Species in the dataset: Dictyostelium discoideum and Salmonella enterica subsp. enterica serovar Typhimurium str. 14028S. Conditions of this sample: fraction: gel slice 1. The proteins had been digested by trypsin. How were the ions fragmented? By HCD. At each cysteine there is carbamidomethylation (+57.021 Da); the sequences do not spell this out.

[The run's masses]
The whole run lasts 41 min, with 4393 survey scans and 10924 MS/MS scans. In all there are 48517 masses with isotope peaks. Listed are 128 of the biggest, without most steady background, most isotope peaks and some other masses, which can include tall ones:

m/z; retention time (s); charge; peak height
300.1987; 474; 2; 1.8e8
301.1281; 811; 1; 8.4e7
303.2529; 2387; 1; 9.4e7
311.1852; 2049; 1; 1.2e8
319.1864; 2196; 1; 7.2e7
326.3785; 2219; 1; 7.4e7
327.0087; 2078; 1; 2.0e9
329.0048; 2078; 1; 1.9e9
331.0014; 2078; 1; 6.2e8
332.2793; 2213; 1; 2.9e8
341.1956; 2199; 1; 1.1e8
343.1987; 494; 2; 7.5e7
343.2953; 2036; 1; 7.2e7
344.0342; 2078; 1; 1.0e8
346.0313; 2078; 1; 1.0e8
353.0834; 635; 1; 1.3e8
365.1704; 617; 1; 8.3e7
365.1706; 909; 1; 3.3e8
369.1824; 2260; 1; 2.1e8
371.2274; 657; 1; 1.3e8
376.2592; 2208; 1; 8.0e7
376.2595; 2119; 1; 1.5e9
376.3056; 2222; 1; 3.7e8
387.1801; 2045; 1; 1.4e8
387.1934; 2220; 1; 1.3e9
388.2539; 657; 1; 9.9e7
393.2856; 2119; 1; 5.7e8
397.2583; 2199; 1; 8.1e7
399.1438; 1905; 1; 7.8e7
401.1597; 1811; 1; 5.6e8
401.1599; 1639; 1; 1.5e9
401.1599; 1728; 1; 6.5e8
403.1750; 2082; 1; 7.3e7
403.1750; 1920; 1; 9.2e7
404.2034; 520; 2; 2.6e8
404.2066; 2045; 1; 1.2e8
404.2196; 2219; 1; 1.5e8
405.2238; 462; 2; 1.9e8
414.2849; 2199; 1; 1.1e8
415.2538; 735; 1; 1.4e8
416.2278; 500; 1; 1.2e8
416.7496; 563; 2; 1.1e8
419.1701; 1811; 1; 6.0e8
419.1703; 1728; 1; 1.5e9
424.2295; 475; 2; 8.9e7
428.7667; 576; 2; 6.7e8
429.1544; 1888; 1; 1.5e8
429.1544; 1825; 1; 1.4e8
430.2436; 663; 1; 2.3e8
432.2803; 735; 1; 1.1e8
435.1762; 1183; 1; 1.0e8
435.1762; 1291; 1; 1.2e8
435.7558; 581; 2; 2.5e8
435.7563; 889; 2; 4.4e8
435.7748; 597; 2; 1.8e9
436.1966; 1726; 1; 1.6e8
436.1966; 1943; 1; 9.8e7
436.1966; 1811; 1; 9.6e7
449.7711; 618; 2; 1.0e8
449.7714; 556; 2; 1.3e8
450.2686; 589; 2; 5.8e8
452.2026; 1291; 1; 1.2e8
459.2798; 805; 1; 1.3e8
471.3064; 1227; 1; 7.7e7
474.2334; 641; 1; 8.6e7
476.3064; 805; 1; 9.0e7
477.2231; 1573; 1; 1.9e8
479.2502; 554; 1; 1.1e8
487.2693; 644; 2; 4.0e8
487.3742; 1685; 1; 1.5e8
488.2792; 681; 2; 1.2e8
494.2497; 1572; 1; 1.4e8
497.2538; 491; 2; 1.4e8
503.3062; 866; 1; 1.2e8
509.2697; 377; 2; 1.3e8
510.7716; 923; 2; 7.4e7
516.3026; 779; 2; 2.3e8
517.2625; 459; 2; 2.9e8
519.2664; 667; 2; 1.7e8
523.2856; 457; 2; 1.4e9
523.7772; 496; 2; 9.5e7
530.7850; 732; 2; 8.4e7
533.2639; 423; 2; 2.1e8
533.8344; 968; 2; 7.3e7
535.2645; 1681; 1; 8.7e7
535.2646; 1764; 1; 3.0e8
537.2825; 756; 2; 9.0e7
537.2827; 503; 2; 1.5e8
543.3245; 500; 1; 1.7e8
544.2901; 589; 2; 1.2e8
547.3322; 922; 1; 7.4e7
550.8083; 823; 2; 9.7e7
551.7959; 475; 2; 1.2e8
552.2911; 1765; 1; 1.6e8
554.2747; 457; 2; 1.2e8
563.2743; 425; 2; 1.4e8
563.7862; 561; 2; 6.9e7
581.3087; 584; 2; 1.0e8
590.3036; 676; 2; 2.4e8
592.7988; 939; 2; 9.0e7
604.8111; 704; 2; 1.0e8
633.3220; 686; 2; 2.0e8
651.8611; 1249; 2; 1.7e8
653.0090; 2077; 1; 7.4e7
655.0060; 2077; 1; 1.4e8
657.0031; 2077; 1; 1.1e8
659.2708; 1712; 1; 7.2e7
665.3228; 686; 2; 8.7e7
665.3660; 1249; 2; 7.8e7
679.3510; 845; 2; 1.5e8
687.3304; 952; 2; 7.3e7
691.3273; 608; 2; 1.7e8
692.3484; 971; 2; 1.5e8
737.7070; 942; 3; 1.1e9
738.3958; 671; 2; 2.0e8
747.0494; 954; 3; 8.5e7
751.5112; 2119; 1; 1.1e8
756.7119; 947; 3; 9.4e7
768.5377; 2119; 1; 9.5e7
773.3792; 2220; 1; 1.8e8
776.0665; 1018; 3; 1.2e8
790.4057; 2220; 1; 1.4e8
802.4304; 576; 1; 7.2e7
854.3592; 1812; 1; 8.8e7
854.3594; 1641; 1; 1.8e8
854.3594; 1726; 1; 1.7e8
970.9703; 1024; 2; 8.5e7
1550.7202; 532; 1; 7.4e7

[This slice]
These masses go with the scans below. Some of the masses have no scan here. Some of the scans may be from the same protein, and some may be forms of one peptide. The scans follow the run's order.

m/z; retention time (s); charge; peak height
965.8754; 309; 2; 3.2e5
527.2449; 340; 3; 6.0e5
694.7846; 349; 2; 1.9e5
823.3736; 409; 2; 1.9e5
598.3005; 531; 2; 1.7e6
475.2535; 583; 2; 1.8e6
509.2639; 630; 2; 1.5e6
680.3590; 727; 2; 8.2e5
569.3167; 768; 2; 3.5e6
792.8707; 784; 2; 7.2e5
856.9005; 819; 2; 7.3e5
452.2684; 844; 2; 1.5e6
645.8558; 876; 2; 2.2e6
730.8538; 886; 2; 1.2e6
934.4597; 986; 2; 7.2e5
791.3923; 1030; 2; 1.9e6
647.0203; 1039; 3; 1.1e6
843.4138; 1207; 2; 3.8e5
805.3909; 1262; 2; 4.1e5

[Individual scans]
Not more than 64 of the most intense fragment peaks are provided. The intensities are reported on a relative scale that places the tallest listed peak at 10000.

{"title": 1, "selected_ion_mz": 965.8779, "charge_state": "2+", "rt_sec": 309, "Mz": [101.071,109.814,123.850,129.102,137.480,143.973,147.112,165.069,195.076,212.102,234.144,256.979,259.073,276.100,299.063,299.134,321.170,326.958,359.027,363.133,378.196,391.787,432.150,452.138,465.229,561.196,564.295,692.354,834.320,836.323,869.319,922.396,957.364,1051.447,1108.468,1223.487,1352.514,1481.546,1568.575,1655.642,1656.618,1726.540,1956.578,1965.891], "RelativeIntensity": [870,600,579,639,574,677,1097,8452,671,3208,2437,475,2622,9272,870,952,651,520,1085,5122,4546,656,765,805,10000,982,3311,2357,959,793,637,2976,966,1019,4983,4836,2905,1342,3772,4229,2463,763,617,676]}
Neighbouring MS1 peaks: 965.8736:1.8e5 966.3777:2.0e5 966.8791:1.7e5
Top hit: M[Oxidation]QSSEEDGEDDQVSGSSK [99%]
Fragment matches: 101.071 immonium Q | 129.102 y1-18 | 147.112 y1 | 212.102 b2-64 | 234.144 y2 | 259.073 b2-17 | 276.100 b2 | 299.134 b3-64 | 363.133 b3 | 378.196 y4 | 432.150 b4-18 | 465.229 y5 | 561.196 b5-18 | 564.295 y6 | 692.354 y7 | 957.364 p-17(2+) | 1051.447 y10 | 1108.468 y11 | 1223.487 y12 | 1655.642 y16

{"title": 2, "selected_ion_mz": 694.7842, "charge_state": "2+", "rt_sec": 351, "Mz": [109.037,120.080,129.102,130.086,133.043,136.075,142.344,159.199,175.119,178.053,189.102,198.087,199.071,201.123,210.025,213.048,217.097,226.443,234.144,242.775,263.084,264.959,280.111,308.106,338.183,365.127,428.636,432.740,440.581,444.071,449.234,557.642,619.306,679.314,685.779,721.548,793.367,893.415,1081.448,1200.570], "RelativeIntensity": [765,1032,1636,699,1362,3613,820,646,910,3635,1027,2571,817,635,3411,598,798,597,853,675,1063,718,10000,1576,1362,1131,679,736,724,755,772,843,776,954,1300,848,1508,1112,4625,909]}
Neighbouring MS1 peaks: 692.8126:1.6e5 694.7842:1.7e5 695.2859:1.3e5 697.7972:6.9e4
Top hit: CFGSEETEQSSK [90%]
Fragment matches: 120.080 immonium F | 129.102 y1-18 | 130.086 y1-17 | 133.043 a1 | 234.144 y2 | 280.111 a2 | 308.106 b2 | 365.127 b3 | 449.234 y4 | 685.779 p-18(2+)

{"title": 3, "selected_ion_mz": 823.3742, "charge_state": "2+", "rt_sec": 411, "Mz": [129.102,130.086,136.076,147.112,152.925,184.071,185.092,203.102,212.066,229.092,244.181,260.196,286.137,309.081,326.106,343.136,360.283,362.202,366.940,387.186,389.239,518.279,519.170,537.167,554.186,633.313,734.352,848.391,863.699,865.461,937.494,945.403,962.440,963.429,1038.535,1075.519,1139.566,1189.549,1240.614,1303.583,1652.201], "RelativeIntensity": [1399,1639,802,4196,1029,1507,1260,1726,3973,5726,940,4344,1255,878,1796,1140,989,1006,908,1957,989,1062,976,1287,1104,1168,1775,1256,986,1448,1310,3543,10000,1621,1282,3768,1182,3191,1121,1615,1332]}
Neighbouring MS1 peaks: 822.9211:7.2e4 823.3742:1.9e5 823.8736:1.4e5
Top hit: NNNNNINNTDEEIK [99%]
Fragment matches: 129.102 y1-18 | 130.086 y1-17 | 147.112 y1 | 212.066 b2-17 | 229.092 b2 | 260.196 y2 | 326.106 b3-17 | 343.136 b3 | 389.239 y3 | 518.279 y4 | 554.186 b5-17 | 633.313 y5 | 734.352 y6 | 848.391 y7 | 945.403 y8-17 | 962.440 y8 | 1075.519 y9 | 1189.549 y10

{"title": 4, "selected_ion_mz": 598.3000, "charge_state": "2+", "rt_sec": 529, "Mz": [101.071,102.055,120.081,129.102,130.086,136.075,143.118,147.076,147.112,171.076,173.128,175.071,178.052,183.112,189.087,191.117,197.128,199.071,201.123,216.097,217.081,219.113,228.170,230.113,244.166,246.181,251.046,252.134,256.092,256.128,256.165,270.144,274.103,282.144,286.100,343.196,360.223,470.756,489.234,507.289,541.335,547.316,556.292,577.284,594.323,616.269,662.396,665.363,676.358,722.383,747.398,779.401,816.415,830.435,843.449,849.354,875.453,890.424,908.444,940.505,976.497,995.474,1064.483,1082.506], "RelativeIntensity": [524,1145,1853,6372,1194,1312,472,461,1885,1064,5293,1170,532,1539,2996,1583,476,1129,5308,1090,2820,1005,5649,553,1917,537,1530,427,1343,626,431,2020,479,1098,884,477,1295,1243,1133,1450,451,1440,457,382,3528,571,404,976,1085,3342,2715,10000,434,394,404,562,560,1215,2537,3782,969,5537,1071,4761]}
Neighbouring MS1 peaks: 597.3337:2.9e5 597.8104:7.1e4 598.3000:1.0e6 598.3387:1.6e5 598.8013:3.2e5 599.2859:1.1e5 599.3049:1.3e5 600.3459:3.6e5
Top hit: ISSEGGASFNVK [99%]
Fragment matches: 102.055 immonium E | 120.081 immonium F | 129.102 y1-18 | 130.086 y1-17 | 147.076 int(SS-28) | 147.112 y1 | 173.128 a2 | 175.071 int(SS) | 183.112 b2-18 | 189.087 int(SE-28) | 199.071 int(SE-18) | 201.123 b2 | 216.097 int(GAS) | 217.081 int(SE) | 228.170 y2-18 | 246.181 y2 | 256.092 int(SEG-18) | 270.144 b3-18 | 274.103 int(SEG) | 343.196 y3-17 | 360.223 y3 | 489.234 y10-18(2+) | 507.289 y4 | 594.323 y5 | 665.363 y6 | 722.383 y7 | 779.401 y8 | 890.424 y9-18 | 908.444 y9 | 995.474 y10 | 1082.506 y11

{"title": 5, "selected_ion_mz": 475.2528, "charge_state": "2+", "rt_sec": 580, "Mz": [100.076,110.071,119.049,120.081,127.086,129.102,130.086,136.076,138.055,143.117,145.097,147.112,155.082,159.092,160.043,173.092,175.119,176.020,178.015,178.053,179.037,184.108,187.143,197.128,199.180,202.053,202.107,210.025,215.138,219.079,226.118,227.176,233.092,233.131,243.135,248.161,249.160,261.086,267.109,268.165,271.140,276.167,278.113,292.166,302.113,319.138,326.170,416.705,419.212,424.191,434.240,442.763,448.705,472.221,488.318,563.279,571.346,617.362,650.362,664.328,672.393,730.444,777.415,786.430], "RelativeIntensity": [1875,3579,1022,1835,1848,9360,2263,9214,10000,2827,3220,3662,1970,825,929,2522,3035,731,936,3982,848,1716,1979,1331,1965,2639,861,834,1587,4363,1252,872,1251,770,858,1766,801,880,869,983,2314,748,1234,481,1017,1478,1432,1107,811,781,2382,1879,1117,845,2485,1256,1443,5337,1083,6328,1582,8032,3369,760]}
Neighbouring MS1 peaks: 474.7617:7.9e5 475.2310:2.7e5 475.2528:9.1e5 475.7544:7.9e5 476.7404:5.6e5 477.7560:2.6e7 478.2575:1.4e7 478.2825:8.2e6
Top hit: ATITEWTK [95%]
Fragment matches: 129.102 y1-18 | 130.086 y1-17 | 145.097 a2 | 147.112 y1 | 155.082 b2-18 | 159.092 immonium W | 173.092 b2 | 248.161 y2 | 268.165 b3-18 | 434.240 y3 | 563.279 y4 | 664.328 y5 | 777.415 y6

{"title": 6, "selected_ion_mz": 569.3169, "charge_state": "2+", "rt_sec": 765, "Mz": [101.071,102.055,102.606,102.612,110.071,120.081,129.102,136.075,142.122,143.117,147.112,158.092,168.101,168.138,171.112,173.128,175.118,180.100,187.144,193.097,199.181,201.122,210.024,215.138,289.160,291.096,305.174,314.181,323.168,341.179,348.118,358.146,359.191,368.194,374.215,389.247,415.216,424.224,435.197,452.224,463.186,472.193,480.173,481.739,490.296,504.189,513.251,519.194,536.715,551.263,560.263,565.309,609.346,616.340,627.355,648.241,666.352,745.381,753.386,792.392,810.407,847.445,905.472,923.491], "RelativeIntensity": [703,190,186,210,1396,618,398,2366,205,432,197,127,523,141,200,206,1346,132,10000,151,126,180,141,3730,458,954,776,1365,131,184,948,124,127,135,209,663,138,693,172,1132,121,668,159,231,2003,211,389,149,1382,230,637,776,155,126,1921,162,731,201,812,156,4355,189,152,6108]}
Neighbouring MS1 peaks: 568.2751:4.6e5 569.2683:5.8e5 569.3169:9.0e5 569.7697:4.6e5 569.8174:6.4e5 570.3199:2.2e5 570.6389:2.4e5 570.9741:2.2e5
Top hit: TILGSTIYGGR [99%]
Fragment matches: 136.075 immonium Y | 143.117 int(LG-28) | 158.092 y1-17 | 171.112 int(LG) | 175.118 y1 | 187.144 a2 | 215.138 b2 | 289.160 y3 | 359.191 int(LGST) | 368.194 y7-18(2+) | 435.197 y4-17 | 452.224 y4 | 565.309 y5 | 666.352 y6 | 753.386 y7 | 792.392 y8-18 | 810.407 y8 | 923.491 y9

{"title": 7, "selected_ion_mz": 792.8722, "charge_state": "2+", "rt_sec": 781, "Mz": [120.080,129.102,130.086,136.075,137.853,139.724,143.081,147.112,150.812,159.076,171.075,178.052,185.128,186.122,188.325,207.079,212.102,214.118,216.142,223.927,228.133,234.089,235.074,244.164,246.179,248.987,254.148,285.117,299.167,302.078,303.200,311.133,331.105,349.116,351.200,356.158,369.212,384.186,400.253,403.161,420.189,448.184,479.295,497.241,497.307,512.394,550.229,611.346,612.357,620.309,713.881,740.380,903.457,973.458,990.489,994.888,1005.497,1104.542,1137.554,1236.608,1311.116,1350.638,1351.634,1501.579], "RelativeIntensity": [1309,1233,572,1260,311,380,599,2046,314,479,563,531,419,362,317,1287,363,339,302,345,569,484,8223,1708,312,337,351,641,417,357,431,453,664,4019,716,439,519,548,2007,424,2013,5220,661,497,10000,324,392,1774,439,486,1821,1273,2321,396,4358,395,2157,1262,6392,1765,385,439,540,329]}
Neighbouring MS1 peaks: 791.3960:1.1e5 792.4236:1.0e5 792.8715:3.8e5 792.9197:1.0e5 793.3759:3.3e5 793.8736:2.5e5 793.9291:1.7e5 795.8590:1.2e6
Top hit: M[Oxidation]SNVFSYENPPGVK [99%]
Fragment matches: 120.080 immonium F | 129.102 y1-18 | 130.086 y1-17 | 136.075 immonium Y | 147.112 y1 | 171.075 b2-64 | 186.122 int(NV-28) | 207.079 a2 | 212.102 int(NP) | 214.118 int(NV) | 235.074 b2 | 246.179 y2 | 254.148 int(PGV) | 285.117 b3-64 | 303.200 y3 | 331.105 b3-18 | 349.116 b3 | 351.200 int(PPGV) | 384.186 b4-64 | 400.253 y4 | 420.189 a4 | 448.184 b4 | 497.241 int(VFSY) | 497.307 y5 | 611.346 y6 | 740.380 y7 | 903.457 y8 | 973.458 y9-17 | 990.489 y9 | 1137.554 y10 | 1236.608 y11

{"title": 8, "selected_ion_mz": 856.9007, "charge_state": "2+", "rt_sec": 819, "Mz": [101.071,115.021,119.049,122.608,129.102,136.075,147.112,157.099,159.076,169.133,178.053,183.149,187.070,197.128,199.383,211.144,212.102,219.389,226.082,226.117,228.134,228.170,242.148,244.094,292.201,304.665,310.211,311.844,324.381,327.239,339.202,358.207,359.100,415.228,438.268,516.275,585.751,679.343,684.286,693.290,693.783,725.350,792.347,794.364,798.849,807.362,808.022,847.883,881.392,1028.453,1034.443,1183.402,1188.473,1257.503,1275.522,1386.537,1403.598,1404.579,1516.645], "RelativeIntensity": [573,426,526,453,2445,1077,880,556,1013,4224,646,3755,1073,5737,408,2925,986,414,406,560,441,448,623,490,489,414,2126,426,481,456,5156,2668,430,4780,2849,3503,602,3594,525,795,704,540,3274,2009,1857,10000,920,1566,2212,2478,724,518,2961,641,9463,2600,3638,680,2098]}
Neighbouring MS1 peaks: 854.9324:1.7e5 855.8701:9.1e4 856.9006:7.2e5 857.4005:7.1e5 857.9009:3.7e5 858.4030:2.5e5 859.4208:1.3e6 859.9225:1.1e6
Top hit: VPLQSCFSDYTGPNK [99%]
Fragment matches: 101.071 immonium Q | 129.102 y1-18 | 136.075 immonium Y | 147.112 y1 | 159.076 int(TG) | 169.133 a2 | 183.149 int(PL-28) | 197.128 b2 | 211.144 int(PL) | 212.102 int(PN) | 242.148 int(LQ) | 292.201 b3-18 | 310.211 b3 | 339.202 int(PLQ) | 358.207 y3 | 415.228 y4 | 438.268 b4 | 516.275 y5 | 585.751 y10-18(2+) | 679.343 y6 | 693.290 y12-18(2+) | 693.783 y12-17(2+) | 794.364 y7 | 798.849 y14-17(2+) | 807.362 y14(2+) | 847.883 p-18(2+) | 881.392 y8 | 1028.453 y9 | 1034.443 b9 | 1257.503 y11-18 | 1275.522 y11 | 1403.598 y12

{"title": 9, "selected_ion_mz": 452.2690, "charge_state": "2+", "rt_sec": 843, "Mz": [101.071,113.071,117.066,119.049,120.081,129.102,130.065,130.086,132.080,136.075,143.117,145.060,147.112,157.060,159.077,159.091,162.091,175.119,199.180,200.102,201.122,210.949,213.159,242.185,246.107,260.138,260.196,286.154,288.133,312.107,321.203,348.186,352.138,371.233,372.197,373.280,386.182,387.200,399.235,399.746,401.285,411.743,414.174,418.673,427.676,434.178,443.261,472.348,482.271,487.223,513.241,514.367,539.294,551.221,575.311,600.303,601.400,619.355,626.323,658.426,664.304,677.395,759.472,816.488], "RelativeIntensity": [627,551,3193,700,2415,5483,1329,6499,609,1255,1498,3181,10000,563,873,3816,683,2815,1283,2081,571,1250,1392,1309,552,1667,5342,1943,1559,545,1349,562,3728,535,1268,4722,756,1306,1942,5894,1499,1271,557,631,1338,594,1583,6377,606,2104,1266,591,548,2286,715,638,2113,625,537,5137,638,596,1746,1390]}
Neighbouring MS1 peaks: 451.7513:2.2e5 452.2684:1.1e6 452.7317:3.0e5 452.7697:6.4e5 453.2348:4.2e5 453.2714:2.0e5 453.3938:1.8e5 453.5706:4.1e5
Top hit: SGTWVLLK [99%]
Fragment matches: 117.066 a2 | 129.102 y1-18 | 130.086 y1-17 | 145.060 b2 | 147.112 y1 | 159.077 int(GT) | 159.091 immonium W | 213.159 int(VL) | 242.185 y2-18 | 246.107 b3 | 260.138 int(TW-28) | 260.196 y2 | 286.154 int(WV) | 288.133 int(TW) | 321.203 y5-17(2+) | 371.233 y6-18(2+) | 373.280 y3 | 387.200 int(TWV) | 399.235 int(WVL) | 399.746 y7-18(2+) | 414.174 b4-18 | 443.261 p-18(2+) | 472.348 y4 | 513.241 b5-18 | 626.323 b6-18 | 658.426 y5 | 759.472 y6 | 816.488 y7

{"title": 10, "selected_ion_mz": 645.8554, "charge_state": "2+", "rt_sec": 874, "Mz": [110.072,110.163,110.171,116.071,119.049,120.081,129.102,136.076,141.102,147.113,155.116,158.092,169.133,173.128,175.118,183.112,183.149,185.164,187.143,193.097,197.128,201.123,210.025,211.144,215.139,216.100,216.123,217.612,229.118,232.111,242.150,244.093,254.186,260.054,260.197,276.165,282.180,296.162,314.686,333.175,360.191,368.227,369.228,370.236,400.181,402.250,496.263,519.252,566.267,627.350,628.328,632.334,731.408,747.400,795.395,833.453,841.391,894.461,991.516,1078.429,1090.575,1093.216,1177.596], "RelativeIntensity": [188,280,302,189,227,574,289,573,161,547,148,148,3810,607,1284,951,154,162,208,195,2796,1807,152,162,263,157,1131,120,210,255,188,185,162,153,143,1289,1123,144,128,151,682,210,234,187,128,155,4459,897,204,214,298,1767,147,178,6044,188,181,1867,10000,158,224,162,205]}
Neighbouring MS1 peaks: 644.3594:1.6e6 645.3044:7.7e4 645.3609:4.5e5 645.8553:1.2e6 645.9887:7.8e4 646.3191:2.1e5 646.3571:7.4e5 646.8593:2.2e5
Top hit: LSVPVYLNETR [99%]
Fragment matches: 136.076 immonium Y | 158.092 y1-17 | 169.133 int(VP-28) | 173.128 a2 | 175.118 y1 | 183.112 b2-18 | 197.128 int(VP) | 201.123 b2 | 244.093 int(NE) | 276.165 y2 | 282.180 b3-18 | 360.191 int(PVY) | 496.263 y8(2+) | 519.252 y4 | 632.334 y5 | 795.395 y6 | 894.461 y7 | 991.516 y8 | 1090.575 y9

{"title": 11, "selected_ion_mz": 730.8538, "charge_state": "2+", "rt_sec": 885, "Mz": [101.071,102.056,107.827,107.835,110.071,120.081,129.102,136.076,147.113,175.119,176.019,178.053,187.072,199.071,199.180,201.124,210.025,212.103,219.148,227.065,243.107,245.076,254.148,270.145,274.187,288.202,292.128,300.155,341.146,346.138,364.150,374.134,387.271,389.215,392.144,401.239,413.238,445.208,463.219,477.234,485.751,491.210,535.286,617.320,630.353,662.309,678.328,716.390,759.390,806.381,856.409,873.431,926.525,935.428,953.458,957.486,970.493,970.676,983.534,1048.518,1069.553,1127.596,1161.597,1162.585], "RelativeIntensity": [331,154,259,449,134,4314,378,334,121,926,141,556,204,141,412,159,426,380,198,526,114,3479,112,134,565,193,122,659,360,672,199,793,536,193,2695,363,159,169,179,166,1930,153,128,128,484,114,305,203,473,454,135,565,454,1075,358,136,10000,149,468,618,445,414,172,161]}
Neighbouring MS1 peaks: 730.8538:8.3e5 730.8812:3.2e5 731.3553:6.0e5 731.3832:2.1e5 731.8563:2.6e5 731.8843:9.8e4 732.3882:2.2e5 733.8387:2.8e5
Top hit: EDFVPNEQDVLR [99%]
Fragment matches: 101.071 immonium Q | 102.056 a1 | 120.081 immonium F | 175.119 y1 | 212.103 int(PN) | 227.065 b2-18 | 245.076 b2 | 288.202 y2 | 341.146 int(PNE) | 364.150 a3 | 374.134 b3-18 | 387.271 y3 | 392.144 b3 | 463.219 a4 | 477.234 y8-17(2+) | 485.751 y8(2+) | 491.210 b4 | 535.286 y9(2+) | 630.353 y5 | 759.390 y6 | 856.409 y7-17 | 873.431 y7 | 953.458 y8-17 | 970.493 y8 | 1069.553 y9

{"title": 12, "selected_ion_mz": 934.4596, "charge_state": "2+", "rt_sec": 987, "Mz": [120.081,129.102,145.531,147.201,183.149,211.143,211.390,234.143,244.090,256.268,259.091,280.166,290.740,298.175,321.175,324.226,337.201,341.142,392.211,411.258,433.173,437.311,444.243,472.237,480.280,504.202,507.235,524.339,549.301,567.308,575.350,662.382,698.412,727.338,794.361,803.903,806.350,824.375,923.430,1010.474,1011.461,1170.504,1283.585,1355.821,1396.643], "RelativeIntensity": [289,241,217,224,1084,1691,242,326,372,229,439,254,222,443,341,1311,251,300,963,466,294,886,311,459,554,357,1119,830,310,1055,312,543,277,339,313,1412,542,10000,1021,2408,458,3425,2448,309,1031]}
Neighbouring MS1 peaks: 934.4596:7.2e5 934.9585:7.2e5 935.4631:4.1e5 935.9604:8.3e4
Top hit: SSSPLLLCSVPGYDASSK [99%]
Fragment matches: 129.102 y1-18 | 183.149 int(PL-28) | 211.143 int(PL) | 234.143 y2 | 244.090 b3-18 | 280.166 int(SPL-18) | 298.175 int(SPL) | 321.175 y3 | 324.226 int(PLL) | 341.142 b4-18 | 392.211 y4 | 411.258 int(SPLL) | 437.311 int(PLLL) | 444.243 a5 | 472.237 b5 | 504.202 int(PGYDA) | 507.235 y5 | 567.308 b6-18 | 698.412 b7 | 803.903 y15(2+) | 824.375 y8 | 923.430 y9 | 1010.474 y10 | 1170.504 y11 | 1283.585 y12

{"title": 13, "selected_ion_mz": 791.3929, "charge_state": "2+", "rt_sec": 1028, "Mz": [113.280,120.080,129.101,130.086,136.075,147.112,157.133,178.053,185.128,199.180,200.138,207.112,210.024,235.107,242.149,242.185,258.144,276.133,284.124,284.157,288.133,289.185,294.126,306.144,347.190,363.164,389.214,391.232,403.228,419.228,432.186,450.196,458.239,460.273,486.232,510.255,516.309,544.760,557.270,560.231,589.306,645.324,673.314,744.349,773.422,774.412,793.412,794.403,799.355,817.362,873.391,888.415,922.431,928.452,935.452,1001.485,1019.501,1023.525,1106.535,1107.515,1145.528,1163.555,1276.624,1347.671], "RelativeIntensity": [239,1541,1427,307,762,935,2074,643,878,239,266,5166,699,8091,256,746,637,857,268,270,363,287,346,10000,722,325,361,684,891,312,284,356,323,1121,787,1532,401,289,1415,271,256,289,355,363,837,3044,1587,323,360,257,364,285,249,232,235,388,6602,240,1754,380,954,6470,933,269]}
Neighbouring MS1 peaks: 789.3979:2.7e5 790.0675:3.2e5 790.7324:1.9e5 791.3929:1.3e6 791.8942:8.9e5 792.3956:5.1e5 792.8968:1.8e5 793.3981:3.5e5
Top hit: SFAIGSPEGFELAEK [99%]
Fragment matches: 120.080 immonium F | 129.101 y1-18 | 130.086 y1-17 | 147.112 y1 | 157.133 int(AI-28) | 185.128 int(AI) | 207.112 a2 | 235.107 b2 | 242.149 int(AIG) | 258.144 y2-18 | 284.124 int(PEG) | 288.133 b3-18 | 306.144 b3 | 347.190 y3 | 389.214 int(FAIG) | 391.232 a4 | 419.228 b4 | 458.239 b5-18 | 460.273 y4 | 510.255 y9(2+) | 544.760 y10-18(2+) | 560.231 int(PEGFE) | 673.314 int(PEGFEL) | 793.412 y7 | 1001.485 y9-18 | 1019.501 y9 | 1106.535 y10 | 1145.528 y11-18 | 1163.555 y11 | 1276.624 y12 | 1347.671 y13

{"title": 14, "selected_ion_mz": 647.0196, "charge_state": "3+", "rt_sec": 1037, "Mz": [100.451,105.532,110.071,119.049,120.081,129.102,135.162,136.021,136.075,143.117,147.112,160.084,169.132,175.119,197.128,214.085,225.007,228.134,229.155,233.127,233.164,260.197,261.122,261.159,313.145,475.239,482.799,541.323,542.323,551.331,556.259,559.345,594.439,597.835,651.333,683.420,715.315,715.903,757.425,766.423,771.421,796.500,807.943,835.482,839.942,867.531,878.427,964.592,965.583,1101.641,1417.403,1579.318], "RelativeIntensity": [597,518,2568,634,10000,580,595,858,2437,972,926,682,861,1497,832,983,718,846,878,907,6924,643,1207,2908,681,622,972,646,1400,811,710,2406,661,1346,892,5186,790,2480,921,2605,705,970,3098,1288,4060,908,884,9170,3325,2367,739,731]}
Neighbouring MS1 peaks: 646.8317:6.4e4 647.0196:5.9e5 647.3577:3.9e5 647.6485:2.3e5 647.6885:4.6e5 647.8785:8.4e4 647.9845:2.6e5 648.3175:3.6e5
Top hit: LFM[Oxidation]TSEIHPALPANLLR [99%]
Fragment matches: 110.071 immonium H | 120.081 immonium F | 175.119 y1 | 228.134 int(NL) | 233.164 a2 | 261.159 b2 | 482.799 y9(2+) | 551.331 y10(2+) | 683.420 y6 | 715.903 y13(2+) | 757.425 y14-18(2+) | 766.423 y14(2+) | 796.500 y7 | 807.943 y15-64(2+) | 839.942 y15(2+) | 867.531 y8 | 964.592 y9 | 1101.641 y10

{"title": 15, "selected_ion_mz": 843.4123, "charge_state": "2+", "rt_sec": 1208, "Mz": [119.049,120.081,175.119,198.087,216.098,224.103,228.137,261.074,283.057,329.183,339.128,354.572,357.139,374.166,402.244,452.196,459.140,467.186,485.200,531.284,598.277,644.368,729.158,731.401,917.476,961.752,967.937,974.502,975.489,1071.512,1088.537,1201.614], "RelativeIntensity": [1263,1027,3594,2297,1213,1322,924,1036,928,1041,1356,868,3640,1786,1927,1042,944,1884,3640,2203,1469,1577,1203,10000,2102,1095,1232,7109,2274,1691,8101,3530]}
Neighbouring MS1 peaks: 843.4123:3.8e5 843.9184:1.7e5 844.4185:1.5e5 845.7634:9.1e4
Top hit: [Gln->pyro-Glu]-QSASQLNGWSLENLR [99%]
Fragment matches: 175.119 y1 | 198.087 int(SQ-18) | 216.098 int(SQ) | 329.183 int(SQL) | 339.128 b4-18 | 357.139 b4 | 374.166 int(SASQ) | 402.244 y3 | 467.186 b5-18 | 485.200 b5 | 531.284 y4 | 598.277 b6 | 644.368 y5 | 731.401 y6 | 917.476 y7 | 974.502 y8 | 1071.512 y9-17 | 1088.537 y9 | 1201.614 y10

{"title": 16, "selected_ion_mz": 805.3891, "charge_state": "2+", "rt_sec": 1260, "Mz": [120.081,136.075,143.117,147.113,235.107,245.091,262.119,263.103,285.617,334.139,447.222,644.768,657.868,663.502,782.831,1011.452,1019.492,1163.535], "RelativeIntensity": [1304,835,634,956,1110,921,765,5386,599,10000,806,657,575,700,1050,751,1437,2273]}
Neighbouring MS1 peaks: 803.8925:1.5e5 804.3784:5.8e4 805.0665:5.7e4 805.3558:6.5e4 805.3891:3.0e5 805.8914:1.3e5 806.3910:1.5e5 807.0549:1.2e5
Top hit: [Formyl]-SFAIGSPEGFELAEK [35%] or S[Formyl]FAIGSPEGFELAEK [5%]
The fragments leave the site open.
Fragment matches (top candidate): 120.081 immonium F | 147.113 y1 | 235.107 a2 | 245.091 b2-18 | 263.103 b2 | 334.139 b3 | 447.222 b4 | 1019.492 y9

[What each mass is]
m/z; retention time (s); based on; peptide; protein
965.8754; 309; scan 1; M[Oxidation]QSSEEDGEDDQVSGSSK; dhcA
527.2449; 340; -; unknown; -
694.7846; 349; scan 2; CFGSEETEQSSK; gpaD
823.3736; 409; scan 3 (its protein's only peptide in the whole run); NNNNNINNTDEEIK; abcD1 (rests on one peptide)
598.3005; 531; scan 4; ISSEGGASFNVK; dhcA
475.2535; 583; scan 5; ATITEWTK; dhcA
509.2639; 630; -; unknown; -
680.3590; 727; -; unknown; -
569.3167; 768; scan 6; TILGSTIYGGR; dhcA
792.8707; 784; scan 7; M[Oxidation]SNVFSYENPPGVK; dhcA
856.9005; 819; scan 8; VPLQSCFSDYTGPNK; gpaD
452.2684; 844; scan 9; SGTWVLLK; dhcA
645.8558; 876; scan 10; LSVPVYLNETR; dhcA
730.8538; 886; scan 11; EDFVPNEQDVLR; gpaD
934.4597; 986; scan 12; SSSPLLLCSVPGYDASSK; dhcA
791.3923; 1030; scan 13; SFAIGSPEGFELAEK; dhcA
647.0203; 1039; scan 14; LFM[Oxidation]TSEIHPALPANLLR; dhcA
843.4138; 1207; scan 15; [Gln->pyro-Glu]-QSASQLNGWSLENLR; dhcA
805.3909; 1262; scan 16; [Formyl]-SFAIGSPEGFELAEK (only a guess); dhcA, if the peptide is right

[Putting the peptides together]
- Scans 1, 4, 5, 6, 7, 9, 10, 12, 13, 14 and 15: 11 peptides of Dynein heavy chain, cytoplasmic (dhcA, P34036). These scans cover residues 4128-4145, 4159-4173, 4181-4188, 4215-4245, 4336-4346, 4433-4450, 4468-4475, 4606-4620, 4629-4640 and 4686-4696 of its 4730 residues. Scan 16 may belong here too.
- Scans 2, 8 and 11: 3 peptides of Guanine nucleotide-binding protein alpha-4 subunit (gpaD, P34042). These scans cover residues 5-16, 161-172 and 277-291 of its 345 residues.